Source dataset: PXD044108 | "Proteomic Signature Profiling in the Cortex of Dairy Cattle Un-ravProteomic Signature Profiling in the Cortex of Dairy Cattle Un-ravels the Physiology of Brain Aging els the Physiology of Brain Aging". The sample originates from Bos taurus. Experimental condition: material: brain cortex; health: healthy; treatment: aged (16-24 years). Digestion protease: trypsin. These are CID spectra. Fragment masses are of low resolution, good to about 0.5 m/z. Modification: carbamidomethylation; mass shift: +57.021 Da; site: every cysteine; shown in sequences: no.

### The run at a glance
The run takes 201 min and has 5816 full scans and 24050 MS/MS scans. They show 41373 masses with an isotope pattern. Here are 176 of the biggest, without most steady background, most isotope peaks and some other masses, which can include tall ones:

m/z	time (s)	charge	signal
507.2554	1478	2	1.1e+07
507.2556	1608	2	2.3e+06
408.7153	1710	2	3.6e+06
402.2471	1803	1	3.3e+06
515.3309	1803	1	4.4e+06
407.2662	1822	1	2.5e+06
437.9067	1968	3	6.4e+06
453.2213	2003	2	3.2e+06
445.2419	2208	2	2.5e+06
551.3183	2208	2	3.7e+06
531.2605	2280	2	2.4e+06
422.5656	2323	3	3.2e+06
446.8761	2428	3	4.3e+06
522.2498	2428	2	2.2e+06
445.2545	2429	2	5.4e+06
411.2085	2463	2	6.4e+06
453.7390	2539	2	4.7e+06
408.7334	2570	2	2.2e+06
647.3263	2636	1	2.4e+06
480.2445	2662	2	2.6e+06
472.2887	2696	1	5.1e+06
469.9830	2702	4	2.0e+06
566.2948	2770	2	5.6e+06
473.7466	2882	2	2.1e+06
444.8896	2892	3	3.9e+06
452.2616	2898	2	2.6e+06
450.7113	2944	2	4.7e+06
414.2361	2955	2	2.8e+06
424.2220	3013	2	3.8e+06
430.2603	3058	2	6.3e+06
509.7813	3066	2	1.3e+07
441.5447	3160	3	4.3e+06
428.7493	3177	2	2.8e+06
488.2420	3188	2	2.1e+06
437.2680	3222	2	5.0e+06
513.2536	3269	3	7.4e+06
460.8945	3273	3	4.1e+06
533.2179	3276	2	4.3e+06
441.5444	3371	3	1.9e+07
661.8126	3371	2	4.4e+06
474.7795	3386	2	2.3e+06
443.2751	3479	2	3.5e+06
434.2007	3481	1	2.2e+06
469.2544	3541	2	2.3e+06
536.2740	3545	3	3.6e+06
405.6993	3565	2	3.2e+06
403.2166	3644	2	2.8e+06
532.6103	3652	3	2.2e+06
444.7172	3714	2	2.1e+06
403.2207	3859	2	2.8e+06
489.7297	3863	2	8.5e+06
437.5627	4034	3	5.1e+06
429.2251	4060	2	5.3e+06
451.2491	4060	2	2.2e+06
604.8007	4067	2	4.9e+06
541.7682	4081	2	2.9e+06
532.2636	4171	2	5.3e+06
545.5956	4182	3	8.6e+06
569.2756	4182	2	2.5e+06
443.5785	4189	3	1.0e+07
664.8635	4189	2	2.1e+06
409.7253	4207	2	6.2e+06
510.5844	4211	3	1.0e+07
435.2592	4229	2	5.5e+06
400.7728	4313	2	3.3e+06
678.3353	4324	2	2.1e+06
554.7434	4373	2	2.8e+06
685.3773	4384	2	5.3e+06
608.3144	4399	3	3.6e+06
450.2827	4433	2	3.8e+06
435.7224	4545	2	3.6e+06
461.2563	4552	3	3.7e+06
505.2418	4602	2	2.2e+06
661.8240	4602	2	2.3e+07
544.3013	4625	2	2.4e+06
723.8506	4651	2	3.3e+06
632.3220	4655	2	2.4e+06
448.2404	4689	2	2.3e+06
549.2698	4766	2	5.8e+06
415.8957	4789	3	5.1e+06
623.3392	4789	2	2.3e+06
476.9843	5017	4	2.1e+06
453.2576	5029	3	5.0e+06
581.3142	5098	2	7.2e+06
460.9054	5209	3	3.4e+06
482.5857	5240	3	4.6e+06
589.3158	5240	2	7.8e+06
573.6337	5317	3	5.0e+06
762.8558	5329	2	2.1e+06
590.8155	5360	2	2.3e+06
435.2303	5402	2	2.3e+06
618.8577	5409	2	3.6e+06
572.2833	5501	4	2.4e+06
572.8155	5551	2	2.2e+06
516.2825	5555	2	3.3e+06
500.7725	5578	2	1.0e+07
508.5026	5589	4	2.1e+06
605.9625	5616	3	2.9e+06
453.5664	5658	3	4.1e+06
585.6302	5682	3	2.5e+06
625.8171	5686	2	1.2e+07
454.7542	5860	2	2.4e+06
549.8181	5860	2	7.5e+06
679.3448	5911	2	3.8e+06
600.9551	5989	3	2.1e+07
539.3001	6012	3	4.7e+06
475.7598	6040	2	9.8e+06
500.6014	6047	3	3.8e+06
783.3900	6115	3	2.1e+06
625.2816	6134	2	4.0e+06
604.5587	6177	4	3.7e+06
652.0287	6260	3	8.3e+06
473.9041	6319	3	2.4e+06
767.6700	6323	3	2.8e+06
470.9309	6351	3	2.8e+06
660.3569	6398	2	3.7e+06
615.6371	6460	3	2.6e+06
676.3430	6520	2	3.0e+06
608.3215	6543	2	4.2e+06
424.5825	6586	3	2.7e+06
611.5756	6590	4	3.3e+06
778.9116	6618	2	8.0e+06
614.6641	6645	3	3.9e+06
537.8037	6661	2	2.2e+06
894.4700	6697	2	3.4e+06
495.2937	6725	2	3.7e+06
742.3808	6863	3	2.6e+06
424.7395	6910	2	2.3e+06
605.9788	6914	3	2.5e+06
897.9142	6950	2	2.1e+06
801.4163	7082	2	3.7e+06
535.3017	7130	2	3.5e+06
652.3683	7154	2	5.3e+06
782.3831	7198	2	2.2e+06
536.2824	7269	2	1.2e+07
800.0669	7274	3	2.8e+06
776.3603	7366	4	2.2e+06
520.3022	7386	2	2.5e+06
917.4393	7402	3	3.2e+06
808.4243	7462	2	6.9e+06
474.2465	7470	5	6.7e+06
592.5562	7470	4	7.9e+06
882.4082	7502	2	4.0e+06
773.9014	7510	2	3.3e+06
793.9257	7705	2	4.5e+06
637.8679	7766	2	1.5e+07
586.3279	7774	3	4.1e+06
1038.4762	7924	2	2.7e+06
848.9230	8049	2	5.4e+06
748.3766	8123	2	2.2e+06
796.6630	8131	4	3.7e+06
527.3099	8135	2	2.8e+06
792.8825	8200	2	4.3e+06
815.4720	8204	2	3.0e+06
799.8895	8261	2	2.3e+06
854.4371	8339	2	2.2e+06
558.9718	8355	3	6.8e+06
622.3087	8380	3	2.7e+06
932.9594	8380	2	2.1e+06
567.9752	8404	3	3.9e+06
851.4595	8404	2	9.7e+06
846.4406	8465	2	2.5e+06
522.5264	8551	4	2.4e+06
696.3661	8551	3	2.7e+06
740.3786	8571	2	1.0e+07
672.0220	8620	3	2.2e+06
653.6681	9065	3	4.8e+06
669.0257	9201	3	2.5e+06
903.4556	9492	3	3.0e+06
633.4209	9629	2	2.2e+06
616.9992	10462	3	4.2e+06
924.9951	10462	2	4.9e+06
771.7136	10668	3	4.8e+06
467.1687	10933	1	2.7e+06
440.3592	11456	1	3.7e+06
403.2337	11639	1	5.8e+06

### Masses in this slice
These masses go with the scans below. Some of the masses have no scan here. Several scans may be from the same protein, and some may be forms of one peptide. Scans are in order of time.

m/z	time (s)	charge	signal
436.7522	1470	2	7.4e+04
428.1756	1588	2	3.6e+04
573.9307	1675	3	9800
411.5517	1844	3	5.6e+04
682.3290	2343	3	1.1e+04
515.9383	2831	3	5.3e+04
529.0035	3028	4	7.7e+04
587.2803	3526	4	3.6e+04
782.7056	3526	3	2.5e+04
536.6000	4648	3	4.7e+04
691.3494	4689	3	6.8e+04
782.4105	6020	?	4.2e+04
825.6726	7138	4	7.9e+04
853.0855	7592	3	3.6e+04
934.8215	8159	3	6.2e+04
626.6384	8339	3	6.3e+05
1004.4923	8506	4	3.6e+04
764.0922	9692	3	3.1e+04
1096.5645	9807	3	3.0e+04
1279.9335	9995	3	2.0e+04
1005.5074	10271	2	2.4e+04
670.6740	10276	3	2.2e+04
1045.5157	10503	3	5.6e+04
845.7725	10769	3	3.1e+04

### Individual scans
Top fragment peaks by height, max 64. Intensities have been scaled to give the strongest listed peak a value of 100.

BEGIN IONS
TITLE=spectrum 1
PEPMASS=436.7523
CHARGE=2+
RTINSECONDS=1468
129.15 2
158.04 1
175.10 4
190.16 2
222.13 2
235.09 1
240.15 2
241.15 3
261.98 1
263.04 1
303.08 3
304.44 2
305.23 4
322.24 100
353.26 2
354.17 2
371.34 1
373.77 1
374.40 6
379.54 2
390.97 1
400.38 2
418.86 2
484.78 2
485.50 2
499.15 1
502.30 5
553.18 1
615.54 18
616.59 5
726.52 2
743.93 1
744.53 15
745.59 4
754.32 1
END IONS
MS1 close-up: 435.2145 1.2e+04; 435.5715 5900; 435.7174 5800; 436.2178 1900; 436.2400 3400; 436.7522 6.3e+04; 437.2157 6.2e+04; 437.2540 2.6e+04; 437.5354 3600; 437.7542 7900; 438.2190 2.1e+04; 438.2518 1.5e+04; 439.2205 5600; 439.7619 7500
Identified fragments: y1+ 175.10, y3+ 303.08, y4+ 374.40, y5+ 502.30, y6+ 615.54, y7+ 744.53, b2-NH3+ 241.15, y6+ iso1 616.59, y7+ iso1 745.59
Ranking:
  KELQAAGR (0.99)

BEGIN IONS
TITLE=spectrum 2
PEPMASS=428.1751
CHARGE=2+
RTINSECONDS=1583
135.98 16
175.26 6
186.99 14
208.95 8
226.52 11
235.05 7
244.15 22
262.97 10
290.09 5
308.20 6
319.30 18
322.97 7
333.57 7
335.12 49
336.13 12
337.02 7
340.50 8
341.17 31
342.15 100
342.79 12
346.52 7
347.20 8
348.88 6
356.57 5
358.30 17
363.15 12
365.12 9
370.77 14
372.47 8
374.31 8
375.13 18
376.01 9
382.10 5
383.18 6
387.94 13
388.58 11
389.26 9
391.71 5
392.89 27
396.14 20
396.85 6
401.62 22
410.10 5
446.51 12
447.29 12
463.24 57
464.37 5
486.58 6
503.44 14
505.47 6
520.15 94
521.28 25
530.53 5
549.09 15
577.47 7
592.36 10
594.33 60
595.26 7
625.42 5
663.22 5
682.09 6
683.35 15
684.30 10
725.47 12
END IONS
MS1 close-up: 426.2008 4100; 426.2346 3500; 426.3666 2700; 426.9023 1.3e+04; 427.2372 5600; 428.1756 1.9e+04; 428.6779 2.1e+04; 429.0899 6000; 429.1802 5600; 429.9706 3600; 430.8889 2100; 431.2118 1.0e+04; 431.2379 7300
Identified fragments: y1+ 175.26, y2+ 335.12, y3+ 463.24, y4+ 520.15, y5+ 683.35, y5++ 342.15, b4-H2O+ 375.13, b6-H2O+ 663.22, a3+ 308.20, Y immonium 135.98, y3+ iso1 464.37
Ranking:
  GDYGQCR (0.99)

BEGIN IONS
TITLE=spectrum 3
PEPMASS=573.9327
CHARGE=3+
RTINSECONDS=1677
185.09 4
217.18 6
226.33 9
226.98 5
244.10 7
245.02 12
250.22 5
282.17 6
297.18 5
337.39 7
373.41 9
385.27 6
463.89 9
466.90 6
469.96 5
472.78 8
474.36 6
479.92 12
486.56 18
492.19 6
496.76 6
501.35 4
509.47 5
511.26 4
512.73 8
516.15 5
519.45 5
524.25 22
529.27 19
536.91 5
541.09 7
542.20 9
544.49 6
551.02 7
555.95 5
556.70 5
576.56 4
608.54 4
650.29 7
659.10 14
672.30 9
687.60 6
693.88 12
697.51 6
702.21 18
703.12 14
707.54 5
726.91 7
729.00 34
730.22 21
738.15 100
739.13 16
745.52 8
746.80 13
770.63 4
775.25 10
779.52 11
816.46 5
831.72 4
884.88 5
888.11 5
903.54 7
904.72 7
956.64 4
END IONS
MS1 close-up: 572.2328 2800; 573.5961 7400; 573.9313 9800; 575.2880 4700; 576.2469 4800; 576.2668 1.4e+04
Identified fragments: y6+ 745.52, y6++ 373.41, y7+ 816.46, y8++ 472.78, y11++ 659.10, y12++ 702.21, y13++ 738.15, b2+ 245.02, b7+ 775.25, b8+ 903.54, y2-H2O+ 244.10, y8-H2O++ 463.89, y13-H2O++ or b13++ 729.00
Ranking:
  DEASEQDKAPEEKDK isolated at M+1 (0.99)

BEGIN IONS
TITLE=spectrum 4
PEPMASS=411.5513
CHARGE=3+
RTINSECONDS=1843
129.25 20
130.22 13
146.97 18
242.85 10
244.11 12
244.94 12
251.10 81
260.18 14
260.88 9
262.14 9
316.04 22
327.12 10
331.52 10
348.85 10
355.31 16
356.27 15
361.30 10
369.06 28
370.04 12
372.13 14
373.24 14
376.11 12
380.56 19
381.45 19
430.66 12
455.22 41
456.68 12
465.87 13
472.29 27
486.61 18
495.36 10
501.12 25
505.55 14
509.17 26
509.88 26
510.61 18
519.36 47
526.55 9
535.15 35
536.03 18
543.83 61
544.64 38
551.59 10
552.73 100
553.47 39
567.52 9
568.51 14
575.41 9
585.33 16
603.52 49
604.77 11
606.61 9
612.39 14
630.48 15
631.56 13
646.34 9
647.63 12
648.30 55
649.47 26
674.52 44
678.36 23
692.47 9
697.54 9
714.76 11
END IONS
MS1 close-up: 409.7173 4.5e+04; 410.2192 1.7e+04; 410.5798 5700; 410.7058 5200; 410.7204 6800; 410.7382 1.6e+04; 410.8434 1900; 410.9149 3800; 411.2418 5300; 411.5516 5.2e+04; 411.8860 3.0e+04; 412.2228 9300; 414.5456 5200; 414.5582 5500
Identified fragments: y1+ 146.97, y2+ 262.14, y4+ 519.36, y5+ 648.30, y7++ 430.66, y8++ 495.36, y9++ 552.73, b2+ 244.11, b4+ 472.29, b5+ 585.33, b9++ 543.83, b4-NH3+ 455.22, y5+ iso1 649.47
Ranking:
  KDEVLEEKDK (0.99)

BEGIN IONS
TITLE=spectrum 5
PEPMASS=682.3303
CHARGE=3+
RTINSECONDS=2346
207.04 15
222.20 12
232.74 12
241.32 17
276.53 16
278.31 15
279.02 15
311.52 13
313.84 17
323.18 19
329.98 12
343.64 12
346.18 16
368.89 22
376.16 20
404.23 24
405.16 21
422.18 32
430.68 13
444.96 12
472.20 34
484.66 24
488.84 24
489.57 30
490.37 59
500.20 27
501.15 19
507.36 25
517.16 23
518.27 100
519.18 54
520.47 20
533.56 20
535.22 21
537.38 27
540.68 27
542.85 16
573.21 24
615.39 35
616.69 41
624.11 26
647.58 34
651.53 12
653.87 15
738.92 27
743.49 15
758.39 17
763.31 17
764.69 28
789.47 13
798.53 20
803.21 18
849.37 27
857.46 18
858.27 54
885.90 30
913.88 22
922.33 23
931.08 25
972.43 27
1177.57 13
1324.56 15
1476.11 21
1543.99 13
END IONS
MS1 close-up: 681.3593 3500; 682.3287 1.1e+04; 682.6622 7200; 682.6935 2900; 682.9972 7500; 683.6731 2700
Identified fragments: y5+ 573.21, y9++ 537.38, y11++ 616.69, y16++ 931.08, b9+ 972.43, b11++ 615.39, b16++ 885.90, b14-H2O++ 763.31, y15-H2O++ or a8+ 857.46
Ranking:
  ALEQKDEASEQDKAPEEK (0.99)

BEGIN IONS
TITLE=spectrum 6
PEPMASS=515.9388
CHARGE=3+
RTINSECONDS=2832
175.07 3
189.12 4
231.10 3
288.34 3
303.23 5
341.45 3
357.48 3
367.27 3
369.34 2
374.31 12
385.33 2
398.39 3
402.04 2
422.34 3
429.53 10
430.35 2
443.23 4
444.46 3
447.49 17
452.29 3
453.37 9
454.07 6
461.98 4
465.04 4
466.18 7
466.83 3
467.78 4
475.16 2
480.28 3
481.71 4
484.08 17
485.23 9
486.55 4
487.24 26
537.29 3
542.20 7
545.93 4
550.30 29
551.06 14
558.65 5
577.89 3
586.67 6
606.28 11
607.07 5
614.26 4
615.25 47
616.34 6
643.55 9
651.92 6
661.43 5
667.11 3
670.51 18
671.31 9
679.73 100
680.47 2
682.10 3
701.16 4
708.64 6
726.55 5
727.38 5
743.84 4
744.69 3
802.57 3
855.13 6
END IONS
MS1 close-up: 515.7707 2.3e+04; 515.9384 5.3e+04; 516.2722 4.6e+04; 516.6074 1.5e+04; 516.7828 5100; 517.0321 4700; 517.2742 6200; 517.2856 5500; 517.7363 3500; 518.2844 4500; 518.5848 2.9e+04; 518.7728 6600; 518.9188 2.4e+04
Against scan 1, the neutral mass is about 673.30 Da heavier. The peaks in common include that scan's y1+, y3+ and y4+.
Identified fragments: y1+ 175.07, y3+ 303.23, y4+ 374.31, y10++ 550.30, y12++ 679.73, y12+++ 453.37, y13+++ 487.24, b2+ 189.12, b7+ 802.57, y12-H2O++ 670.51, y12-H2O+++ or b4+ 447.49, y6+ or y11++ 615.25
Ranking:
  STEEARKELQAAGR (0.99)

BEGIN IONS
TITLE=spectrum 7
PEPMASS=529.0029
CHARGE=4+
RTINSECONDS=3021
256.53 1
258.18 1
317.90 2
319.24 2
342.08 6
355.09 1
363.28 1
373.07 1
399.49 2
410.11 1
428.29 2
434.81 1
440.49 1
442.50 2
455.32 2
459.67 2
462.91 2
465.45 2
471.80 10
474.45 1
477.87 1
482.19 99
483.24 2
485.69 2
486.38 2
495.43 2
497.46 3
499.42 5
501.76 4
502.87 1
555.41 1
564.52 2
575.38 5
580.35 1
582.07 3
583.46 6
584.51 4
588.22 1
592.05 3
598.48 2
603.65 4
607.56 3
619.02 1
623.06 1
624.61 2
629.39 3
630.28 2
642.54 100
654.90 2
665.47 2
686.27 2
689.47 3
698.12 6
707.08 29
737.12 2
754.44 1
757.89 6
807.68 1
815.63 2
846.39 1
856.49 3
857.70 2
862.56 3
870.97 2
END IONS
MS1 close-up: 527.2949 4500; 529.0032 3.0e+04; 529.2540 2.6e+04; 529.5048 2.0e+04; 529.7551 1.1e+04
Identified fragments: y13++ 707.08, y13+++ 471.80, y18+++ 642.54
Ranking:
  STPSQVTPAEEKDGHSPMSK (0.85)

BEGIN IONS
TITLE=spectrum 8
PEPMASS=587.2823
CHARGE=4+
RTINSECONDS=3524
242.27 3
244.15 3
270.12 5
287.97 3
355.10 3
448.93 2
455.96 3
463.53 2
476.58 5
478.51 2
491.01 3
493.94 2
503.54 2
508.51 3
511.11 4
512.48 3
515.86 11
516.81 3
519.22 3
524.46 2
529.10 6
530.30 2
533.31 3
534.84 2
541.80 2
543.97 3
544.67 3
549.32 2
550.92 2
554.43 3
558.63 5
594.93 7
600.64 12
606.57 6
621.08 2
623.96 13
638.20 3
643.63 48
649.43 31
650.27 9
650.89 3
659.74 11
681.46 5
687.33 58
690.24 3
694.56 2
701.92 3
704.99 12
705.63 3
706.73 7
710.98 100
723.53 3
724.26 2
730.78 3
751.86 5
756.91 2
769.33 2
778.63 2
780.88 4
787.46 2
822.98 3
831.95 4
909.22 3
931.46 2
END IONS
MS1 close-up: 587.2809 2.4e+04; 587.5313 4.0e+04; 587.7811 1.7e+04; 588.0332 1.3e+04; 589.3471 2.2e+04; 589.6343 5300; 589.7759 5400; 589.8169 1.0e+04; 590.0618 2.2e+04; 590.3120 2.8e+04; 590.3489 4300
Identified fragments: y2+ 244.15, y11++ 623.96, y12++ 659.74, y13++ 723.53, y14++ 780.88, y17+++ 649.43, y19+++ 710.98, b3+ 287.97, b3-H2O+ 270.12, y16-H2O+++ or y16-NH3+++ 600.64, b13++ or y18+++ 687.33
Ranking:
  DTALEQKDQASEGKDEDLEPK (0.99)

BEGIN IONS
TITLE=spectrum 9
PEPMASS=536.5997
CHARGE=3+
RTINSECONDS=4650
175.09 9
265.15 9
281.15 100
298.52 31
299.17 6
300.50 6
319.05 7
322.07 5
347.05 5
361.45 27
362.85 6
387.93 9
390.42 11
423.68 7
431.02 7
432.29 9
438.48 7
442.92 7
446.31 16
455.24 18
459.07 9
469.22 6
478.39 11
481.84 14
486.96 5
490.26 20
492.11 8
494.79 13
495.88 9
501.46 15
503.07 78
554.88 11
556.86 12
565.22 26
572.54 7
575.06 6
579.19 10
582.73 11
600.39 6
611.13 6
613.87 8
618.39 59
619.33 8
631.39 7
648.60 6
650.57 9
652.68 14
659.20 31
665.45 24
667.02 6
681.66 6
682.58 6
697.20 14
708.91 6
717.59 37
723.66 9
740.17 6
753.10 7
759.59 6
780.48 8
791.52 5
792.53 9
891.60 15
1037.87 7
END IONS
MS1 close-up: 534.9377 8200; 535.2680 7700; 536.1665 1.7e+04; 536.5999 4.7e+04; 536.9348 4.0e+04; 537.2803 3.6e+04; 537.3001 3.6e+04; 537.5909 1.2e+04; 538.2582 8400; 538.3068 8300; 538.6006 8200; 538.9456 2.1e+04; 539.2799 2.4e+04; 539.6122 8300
Identified fragments: y1+ 175.09, y2+ 361.45, y3+ 490.26, y4+ 618.39, y10++ 659.20, b6+ 792.53, b7+ 891.60, b7++ 446.31, y4-H2O+ 600.39, b6-H2O++ 387.93, b8-H2O++ 486.96, y5+ or b11++ 717.59, y4+ iso1 619.33
Ranking:
  YQKEQDVVQEWR (0.99)

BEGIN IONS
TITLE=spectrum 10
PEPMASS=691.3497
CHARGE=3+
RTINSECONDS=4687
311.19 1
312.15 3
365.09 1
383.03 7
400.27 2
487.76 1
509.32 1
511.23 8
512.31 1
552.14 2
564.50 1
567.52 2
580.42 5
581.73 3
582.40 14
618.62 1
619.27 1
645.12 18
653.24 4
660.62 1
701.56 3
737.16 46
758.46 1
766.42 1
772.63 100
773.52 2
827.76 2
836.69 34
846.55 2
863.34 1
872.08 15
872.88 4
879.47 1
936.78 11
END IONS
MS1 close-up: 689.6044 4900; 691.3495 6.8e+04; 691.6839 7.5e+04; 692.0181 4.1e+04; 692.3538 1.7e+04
Identified fragments: y11++ 580.42, y12++ 645.12, y14++ 737.16, y15++ 772.63, y16++ 836.69, y17++ 872.08, y17+++ 581.73, y18++ 936.78, b3-H2O+ 312.15, b5-H2O+ 511.23, b6-H2O+ 582.40, b7-H2O+ 653.24, b5-H2O+ iso1 512.31
Ranking:
  EAEAQAALEANSEGSLTRPK (0.99)

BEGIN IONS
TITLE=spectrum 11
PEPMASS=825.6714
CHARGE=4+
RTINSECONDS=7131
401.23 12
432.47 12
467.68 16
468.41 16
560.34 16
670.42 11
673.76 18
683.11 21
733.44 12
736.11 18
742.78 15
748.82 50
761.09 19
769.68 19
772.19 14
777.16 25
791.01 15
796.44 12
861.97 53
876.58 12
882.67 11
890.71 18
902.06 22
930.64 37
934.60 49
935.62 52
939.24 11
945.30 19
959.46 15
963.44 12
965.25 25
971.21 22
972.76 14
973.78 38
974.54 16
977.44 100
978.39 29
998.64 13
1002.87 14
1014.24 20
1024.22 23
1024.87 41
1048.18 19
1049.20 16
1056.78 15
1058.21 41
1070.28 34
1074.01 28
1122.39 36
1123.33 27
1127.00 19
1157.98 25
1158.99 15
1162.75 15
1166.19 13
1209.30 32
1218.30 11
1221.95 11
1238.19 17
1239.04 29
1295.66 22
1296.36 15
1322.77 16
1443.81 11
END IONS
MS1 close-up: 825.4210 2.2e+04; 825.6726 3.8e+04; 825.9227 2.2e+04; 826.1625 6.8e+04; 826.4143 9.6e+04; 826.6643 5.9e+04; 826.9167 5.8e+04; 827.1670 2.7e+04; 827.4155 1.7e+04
Identified fragments: y4+ 560.34, y7+ 934.60, y13++ 761.09, y15++ 861.97, y16++ 930.64, y17++ 973.78, y18++ 1024.87, y19++ 1074.01, y20++ 1122.39, y20+++ 748.82, y21++ 1166.19, y22++ 1209.30, y23++ 1238.19, y24++ 1295.66, y25+++ 902.06, y27+++ 977.44, y29+++ 1058.21, b4+ 468.41, b17++ 890.71, b21++ 1070.28, b22++ 1127.00, b25+++ 876.58
Ranking:
  KIEPELDGSSPVTSHDSSTN[Deamidated]GLINFIKQER (0.90)
  KIEPELDGSSPVTSHDSSTNGLIN[Deamidated]FIKQER (0.05)

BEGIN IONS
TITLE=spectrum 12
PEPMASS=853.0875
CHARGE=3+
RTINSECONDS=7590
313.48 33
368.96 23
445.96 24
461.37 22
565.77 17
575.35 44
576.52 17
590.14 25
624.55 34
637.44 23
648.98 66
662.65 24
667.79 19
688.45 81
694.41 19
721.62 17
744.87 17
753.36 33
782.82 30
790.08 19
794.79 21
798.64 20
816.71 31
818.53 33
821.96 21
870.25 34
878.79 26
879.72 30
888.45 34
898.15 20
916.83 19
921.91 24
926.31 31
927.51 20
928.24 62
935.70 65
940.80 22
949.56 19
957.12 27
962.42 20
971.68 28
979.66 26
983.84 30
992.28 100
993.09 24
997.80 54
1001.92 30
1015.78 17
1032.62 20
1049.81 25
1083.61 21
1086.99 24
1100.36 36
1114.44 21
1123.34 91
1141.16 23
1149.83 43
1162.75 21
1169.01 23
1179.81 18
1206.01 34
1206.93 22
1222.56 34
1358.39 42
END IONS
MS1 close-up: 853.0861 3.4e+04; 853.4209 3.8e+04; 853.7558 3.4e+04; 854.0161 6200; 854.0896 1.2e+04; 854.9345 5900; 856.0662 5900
Identified fragments: y5+ 575.35, y6+ 688.45, y8+ 888.45, y18++ 997.80, y21++ 1123.34, y22++ 1179.81, b3+ 313.48, b13++ 648.98, b17++ 878.79, b18++ 935.70, b19++ 992.28, b20++ 1049.81, b21++ 1100.36, b22++ 1149.83, b23++ 1206.01, b10-H2O+ 949.56, y5+ iso1 576.52
Ranking:
  KAIPPGCGDAAEEEDESILDTVIK (0.99)

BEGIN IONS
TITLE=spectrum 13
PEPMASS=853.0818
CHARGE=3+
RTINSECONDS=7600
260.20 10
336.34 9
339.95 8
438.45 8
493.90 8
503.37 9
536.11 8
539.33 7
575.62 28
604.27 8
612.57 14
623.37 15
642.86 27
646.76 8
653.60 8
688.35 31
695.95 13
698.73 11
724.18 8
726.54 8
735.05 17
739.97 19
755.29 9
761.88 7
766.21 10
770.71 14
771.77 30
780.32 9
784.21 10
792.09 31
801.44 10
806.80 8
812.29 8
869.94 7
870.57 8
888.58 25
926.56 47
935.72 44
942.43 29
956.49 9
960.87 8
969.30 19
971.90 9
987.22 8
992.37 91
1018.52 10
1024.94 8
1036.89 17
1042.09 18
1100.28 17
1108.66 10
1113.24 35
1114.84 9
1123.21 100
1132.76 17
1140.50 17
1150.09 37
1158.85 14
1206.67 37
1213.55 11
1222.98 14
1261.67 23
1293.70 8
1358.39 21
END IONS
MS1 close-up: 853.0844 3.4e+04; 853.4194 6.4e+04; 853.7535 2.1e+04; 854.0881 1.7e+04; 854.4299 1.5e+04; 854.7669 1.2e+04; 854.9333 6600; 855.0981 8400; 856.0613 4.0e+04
Same precursor as scan 12 and at about the same time. The peaks in common include that scan's b18++, b19++, b21++, y6+, y8+ and y21++.
Identified fragments: y2+ 260.20, y6+ 688.35, y7+ 801.44, y8+ 888.58, y10+ 1132.76, y11+ 1261.67, y12++ 695.95, y21++ 1123.21, b7+ 724.18, b15++ 770.71, b18++ 935.72, b19++ 992.37, b21++ 1100.28, b15-H2O++ 761.88, b17-H2O++ 869.94, b18-H2O++ 926.56, b22-H2O++ 1140.50, y8-H2O+ or b17-NH3++ 870.57
Ranking:
  KAIPPGCGDAAEEEDESILDTVIK (0.99)

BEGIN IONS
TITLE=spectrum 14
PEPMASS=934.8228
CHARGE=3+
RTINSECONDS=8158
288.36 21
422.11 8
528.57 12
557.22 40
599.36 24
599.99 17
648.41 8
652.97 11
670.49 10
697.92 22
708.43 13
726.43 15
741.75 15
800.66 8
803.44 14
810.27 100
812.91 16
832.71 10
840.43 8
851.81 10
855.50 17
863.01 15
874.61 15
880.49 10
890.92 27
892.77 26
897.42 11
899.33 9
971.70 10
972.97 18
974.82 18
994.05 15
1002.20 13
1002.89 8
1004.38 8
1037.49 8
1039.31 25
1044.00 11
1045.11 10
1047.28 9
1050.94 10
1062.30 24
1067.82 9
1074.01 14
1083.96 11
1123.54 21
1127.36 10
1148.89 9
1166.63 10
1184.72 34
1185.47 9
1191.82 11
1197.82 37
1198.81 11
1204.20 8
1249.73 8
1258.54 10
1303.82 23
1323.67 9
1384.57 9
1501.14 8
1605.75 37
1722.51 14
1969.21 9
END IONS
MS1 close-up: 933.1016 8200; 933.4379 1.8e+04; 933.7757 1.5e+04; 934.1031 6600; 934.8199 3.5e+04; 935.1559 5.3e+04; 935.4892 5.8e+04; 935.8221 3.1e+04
Identified fragments: y2+ 288.36, y5+ 557.22, y6+ 670.49, y9+ 971.70, y11+ 1197.82, y16++ 810.27, y17++ 874.61, y19++ 974.82, y20++ 1039.31, b7+ 726.43, b8+ 855.50, b10++ 528.57, b11+ 1184.72, b16+ 1605.75, b16++ 803.44, b17++ 851.81, b22++ 1123.54, b25++ 1258.54, b7-H2O+ 708.43, b10-H2O+ 1037.49, b11-H2O+ 1166.63, b24-H2O++ 1191.82, y11++ or a6+ 599.36, y11+ iso1 1198.81
Ranking:
  AIVLETVEAEEPAGPVPETEALPGDLR (0.90)

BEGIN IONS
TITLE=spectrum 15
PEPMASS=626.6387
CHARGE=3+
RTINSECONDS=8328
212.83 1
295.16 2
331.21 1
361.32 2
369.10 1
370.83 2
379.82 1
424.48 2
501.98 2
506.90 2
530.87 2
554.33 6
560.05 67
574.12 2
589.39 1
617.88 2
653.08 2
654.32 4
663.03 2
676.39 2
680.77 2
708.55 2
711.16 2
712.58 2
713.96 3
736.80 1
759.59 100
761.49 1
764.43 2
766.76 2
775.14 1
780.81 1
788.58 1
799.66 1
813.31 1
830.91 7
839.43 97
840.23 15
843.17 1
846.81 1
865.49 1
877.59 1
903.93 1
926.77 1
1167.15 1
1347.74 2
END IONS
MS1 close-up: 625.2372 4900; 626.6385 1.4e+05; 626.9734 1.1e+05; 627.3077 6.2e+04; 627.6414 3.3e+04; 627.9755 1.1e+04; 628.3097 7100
Identified fragments: nothing assigned
Ranking: unassigned

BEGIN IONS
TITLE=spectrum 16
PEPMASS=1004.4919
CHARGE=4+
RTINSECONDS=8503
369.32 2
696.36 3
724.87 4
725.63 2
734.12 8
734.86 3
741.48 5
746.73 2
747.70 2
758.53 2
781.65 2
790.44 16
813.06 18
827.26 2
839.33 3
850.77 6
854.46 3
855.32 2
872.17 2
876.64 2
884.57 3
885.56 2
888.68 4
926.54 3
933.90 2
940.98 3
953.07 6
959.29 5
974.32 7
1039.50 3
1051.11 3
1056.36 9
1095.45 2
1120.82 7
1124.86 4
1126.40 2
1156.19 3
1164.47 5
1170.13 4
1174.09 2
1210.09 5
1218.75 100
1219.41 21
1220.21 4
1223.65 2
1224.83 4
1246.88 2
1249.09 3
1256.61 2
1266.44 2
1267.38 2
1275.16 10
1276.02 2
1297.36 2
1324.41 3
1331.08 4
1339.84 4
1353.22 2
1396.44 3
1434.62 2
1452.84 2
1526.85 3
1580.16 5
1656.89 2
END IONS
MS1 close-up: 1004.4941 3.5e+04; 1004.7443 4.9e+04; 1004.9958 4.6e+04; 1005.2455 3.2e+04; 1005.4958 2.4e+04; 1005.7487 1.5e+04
Identified fragments: y14+ 1656.89, y18++ 1056.36, y19++ 1120.82, y21++ 1218.75, y21+++ 813.06, y22++ 1275.16, y22+++ 850.77, y23++ 1339.84, y24++ 1396.44, b7+ 741.48, b11+ 1224.83, b13++ 734.12, b14+ 1580.16, b14++ 790.44, b15++ 839.33, b16++ 888.68, b17++ 953.07
Ranking:
  TGEKPVEPEQELEIPVEPEDISEVDLDHPDLFQNK (0.90)

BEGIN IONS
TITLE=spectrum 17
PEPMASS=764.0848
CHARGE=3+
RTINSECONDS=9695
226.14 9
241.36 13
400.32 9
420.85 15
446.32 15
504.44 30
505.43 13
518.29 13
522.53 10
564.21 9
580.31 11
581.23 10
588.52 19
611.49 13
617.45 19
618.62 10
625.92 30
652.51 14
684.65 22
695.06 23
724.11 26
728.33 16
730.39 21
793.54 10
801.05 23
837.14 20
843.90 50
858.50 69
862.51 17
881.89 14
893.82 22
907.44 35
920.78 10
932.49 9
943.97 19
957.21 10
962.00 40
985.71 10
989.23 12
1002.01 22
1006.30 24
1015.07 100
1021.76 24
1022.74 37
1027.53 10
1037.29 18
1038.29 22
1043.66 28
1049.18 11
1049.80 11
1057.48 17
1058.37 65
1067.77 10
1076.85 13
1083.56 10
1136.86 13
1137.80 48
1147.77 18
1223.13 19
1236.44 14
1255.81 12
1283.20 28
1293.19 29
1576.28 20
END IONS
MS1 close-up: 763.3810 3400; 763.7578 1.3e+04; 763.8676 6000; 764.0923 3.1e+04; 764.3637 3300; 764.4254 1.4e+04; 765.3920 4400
Identified fragments: y4+ 504.44, y5+ 617.45, y6+ 730.39, y7+ 858.50, y8+ 1021.76, y10++ 611.49, y12++ 724.11, b4+ 518.29, b14++ 837.14, b15++ 893.82, b18++ 1058.37, b10-H2O+ 1137.80, b18-H2O++ 1049.18, y4+ iso1 505.43, y5+ iso1 618.62
Ranking:
  LFEKPLDPQSIYQLIEISR isolated at M+1 (0.50)
  LFEKPLDPQ[Deamidated]SIYQLIEISR (0.30)

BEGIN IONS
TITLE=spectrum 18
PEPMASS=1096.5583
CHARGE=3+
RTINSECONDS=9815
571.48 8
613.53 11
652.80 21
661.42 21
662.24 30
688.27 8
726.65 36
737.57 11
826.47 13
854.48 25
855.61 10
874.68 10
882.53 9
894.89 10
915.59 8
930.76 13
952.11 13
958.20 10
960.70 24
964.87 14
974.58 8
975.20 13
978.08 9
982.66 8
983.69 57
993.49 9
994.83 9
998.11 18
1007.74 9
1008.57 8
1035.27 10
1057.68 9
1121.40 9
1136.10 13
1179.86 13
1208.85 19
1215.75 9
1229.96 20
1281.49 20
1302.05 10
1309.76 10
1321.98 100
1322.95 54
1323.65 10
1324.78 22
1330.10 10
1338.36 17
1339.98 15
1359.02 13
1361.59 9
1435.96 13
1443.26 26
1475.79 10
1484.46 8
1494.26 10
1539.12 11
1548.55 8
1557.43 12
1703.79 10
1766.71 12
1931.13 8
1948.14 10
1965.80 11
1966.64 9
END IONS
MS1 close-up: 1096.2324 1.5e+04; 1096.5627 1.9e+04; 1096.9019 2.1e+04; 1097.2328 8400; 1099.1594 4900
Identified fragments: y6+ 726.65, y7+ 854.48, y8+ 983.69, y10++ 613.53, y11++ 662.24, y12+ 1435.96, y20++ 1179.86, b9+ 930.76, b12+ 1229.96, b13+ 1359.02, b28++ 1557.43, b16-H2O++ 874.68, b18-H2O+ 1948.14, b18-H2O++ 974.58, b27-H2O++ 1484.46, b28-H2O++ 1548.55, y10-NH3+ or b22-H2O++ 1208.85, y7+ iso1 855.61
Ranking:
  KLDLDNSGSLSVEEFMSLPELQ[Deamidated]QNPLVQR (0.40)
  KLDLDNSGSLSVEEFMSLPELQQNPLVQR isolated at M+1 (0.25)
  KLDLDNSGSLSVEEFMSLPELQQ[Deamidated]NPLVQR (0.10)
  KLDLDN[Deamidated]SGSLSVEEFMSLPELQQNPLVQR (0.05)

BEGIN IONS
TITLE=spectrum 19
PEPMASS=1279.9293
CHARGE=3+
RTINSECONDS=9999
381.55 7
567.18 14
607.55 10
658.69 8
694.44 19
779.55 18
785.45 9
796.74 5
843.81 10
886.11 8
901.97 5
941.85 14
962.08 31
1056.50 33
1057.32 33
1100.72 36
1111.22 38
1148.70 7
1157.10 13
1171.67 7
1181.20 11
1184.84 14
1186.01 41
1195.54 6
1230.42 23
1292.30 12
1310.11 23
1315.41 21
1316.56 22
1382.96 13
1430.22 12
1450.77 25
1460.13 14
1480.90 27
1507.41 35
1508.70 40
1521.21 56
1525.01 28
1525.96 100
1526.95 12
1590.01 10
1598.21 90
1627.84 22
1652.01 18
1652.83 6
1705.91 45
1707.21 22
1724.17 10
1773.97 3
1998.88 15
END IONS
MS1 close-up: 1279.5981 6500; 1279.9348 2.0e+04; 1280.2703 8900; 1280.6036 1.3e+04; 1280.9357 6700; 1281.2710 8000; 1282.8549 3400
Identified fragments: y4+ 567.18, y8+ 1056.50, y9+ 1184.84, y10+ 1315.41, y10++ 658.69, y12+ 1525.96, y16++ 1057.32, y24++ 1521.21, y26++ 1598.21, y28++ 1705.91, b14+ 1480.90, b18+ 1998.88, b20++ 1157.10, y12-NH3+ 1508.70, y12+ iso1 1526.95
Ranking:
  LTVIDTPGFGDHINN[Deamidated]ENCWQPIMQFINDQYEK (0.35)
  LTVIDTPGFGDHIN[Deamidated]NENCWQPIMQFINDQYEK (0.25)
  LTVIDTPGFGDHINNEN[Deamidated]CWQPIMQFINDQYEK (0.20)

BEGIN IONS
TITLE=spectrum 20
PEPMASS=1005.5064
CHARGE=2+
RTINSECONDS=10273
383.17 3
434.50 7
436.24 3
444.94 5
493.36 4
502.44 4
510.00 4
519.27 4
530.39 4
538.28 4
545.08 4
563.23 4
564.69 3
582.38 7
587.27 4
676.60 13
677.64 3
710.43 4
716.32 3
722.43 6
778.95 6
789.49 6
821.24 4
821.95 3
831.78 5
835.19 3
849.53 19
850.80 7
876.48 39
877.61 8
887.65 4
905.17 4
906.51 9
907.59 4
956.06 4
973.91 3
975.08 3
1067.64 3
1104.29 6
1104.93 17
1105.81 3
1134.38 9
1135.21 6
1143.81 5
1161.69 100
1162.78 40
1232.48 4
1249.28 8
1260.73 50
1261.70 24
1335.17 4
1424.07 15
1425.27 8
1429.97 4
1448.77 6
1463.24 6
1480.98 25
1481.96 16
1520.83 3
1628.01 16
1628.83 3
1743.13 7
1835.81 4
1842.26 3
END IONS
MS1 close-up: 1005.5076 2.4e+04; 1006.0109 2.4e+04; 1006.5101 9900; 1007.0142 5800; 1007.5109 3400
Identified fragments: y3+ 434.50, y4+ 563.23, y5+ 676.60, y6+ 789.49, y7+ 876.48, y9+ 1104.93, y10+ 1161.69, y11+ 1260.73, y12+ 1424.07, y13+ 1480.98, y14+ 1628.01, y15+ 1743.13, b4+ 383.17, b5+ 530.39, b6+ 587.27, b8+ 849.53, b9+ 906.51, y10-H2O+ 1143.81, b14-H2O+ 1429.97, a5+ 502.44, a7+ 722.43, y5+ iso1 677.64, y7+ iso1 877.61, b9+ iso1 907.59, y9+ iso1 1105.81, y10+ iso1 1162.78, y11+ iso1 1261.70, y12+ iso1 1425.27, y13+ iso1 1481.96, y14+ iso1 1628.83
Ranking:
  APVDFGYVGIDSILEQMR (0.99)

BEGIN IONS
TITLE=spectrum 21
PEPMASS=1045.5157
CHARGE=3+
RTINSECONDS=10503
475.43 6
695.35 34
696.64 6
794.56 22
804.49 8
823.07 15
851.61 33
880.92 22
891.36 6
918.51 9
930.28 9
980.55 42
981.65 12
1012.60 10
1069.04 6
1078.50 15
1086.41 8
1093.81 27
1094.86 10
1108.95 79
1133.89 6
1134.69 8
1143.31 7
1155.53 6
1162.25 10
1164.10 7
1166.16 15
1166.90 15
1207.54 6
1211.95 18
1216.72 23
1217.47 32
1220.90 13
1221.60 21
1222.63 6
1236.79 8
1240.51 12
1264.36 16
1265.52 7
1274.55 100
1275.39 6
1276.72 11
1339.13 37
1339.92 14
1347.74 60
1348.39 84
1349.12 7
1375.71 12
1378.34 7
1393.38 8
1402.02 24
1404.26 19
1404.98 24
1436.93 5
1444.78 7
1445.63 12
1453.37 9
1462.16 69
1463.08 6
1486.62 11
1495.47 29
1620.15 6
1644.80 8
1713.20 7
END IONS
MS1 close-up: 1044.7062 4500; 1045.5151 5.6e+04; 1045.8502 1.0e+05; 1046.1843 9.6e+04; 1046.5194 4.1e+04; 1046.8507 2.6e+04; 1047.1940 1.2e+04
Identified fragments: y6+ 695.35, y7+ 794.56, y8+ 851.61, y9+ 980.55, y10+ 1093.81, y11+ 1240.51, y14+ 1644.80, y14++ 823.07, y15++ 880.92, y16++ 930.28, y20++ 1108.95, y21++ 1166.16, y22++ 1216.72, y23++ 1274.55, y24++ 1347.74, y25++ 1404.26, y26++ 1462.16, b7+ 804.49, b12+ 1276.72, b13+ 1375.71, b19++ 1078.50, b22++ 1220.90, b23++ 1264.36, b25++ 1402.02, b26++ 1445.63, b19-H2O++ 1069.04, b21-H2O++ 1162.25, b22-H2O++ 1211.95, b18-H2O++ or y27+++ 1012.60, y9+ iso1 981.65, y10+ iso1 1094.86
Ranking:
  VIDIFDTDGNGEVDFKEFIEGVSQFSVK (0.99)

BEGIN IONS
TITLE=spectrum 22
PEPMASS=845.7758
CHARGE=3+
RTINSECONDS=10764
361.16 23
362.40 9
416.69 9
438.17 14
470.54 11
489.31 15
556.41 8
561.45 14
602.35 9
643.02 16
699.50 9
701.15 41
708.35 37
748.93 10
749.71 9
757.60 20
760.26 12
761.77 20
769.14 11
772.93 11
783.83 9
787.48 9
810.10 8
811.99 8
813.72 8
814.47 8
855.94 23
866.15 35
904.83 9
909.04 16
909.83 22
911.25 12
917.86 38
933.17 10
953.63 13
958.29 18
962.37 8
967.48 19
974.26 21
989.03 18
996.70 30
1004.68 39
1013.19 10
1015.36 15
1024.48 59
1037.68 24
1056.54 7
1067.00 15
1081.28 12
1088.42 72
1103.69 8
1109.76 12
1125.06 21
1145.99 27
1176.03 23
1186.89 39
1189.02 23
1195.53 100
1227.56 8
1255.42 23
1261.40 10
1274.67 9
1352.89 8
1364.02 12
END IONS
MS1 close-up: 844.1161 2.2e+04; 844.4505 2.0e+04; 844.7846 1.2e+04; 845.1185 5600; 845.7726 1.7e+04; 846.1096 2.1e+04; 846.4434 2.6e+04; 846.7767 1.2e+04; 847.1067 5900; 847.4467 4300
Identified fragments: y3+ 361.16, y4+ 489.31, y5+ 602.35, y6+ 701.15, y9+ 1004.68, y10+ 1103.69, y16++ 866.15, b12+ 1274.67, b18++ 917.86, b19++ 967.48, b20++ 1024.48, b21++ 1088.42, b22++ 1145.99, b23++ 1195.53, b18-H2O++ 909.04, b14-H2O++ or b14-NH3++ 708.35
Ranking:
  GGFKDTTPDELLSAVMTAVLQDVK (0.90)

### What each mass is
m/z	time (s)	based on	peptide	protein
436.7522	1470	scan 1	KELQAAGR	GPI
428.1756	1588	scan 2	GDYGQCR	STIP1
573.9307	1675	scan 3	DEASEQDKAPEEKDK isolated at M+1	MAP1A
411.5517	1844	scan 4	KDEVLEEKDK	MAP1A
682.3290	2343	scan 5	ALEQKDEASEQDKAPEEK	MAP1A
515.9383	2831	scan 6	STEEARKELQAAGR	GPI
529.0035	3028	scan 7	STPSQVTPAEEKDGHSPMSK	MAP1A
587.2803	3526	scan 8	DTALEQKDQASEGKDEDLEPK	MAP1A
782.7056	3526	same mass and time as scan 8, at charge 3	DTALEQKDQASEGKDEDLEPK	MAP1A
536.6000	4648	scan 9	YQKEQDVVQEWR	MAP1A
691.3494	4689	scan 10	EAEAQAALEANSEGSLTRPK	CPLX1
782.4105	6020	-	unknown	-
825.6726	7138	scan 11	KIEPELDGSSPVTSHDSSTN[Deamidated]GLINFIKQER (site uncertain)	GPI
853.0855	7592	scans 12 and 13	KAIPPGCGDAAEEEDESILDTVIK	CPLX1
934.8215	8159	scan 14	AIVLETVEAEEPAGPVPETEALPGDLR	MAP1A
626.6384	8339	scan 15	unknown	-
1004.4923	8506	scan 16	TGEKPVEPEQELEIPVEPEDISEVDLDHPDLFQNK	SCG2
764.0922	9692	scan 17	LFEKPLDPQSIYQLIEISR isolated at M+1 (modification uncertain)	SCG2
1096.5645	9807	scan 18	KLDLDNSGSLSVEEFMSLPELQ[Deamidated]QNPLVQR (only a guess)	PPP3R1, if the peptide is right
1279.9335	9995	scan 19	LTVIDTPGFGDHINN[Deamidated]ENCWQPIMQFINDQYEK (only a guess)	SEPTIN9, if the peptide is right
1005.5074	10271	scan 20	APVDFGYVGIDSILEQMR	SEPTIN9
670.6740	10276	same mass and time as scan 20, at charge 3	APVDFGYVGIDSILEQMR	SEPTIN9
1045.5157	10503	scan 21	VIDIFDTDGNGEVDFKEFIEGVSQFSVK	PPP3R1
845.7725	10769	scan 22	GGFKDTTPDELLSAVMTAVLQDVK	ACAA1

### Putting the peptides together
- Scans 1, 6 and 11: 3 peptides of Glucose-6-phosphate isomerase (GPI, Q3ZBD7). These scans cover residues 441-454 and 524-553 of its 557 residues.
- Scans 3, 4, 5, 7, 8, 9 and 14: 7 peptides of Microtubule associated protein 1A (MAP1A, A0A3Q1M9Z4). These scans cover residues 1328-1354, 1624-1633, 1737-1757, 1835-1854, 1963-1974 and 2968-2987 of its 3122 residues.
- Scans 10, 12 and 13: 2 peptides of Complexin-1 (CPLX1, Q0IIL7). These scans cover residues 79-122 of its 134 residues.
- Scans 16 and 17: 2 peptides of Secretogranin-2 (SCG2, P20616). These scans cover residues 337-355 and 370-404 of its 613 residues.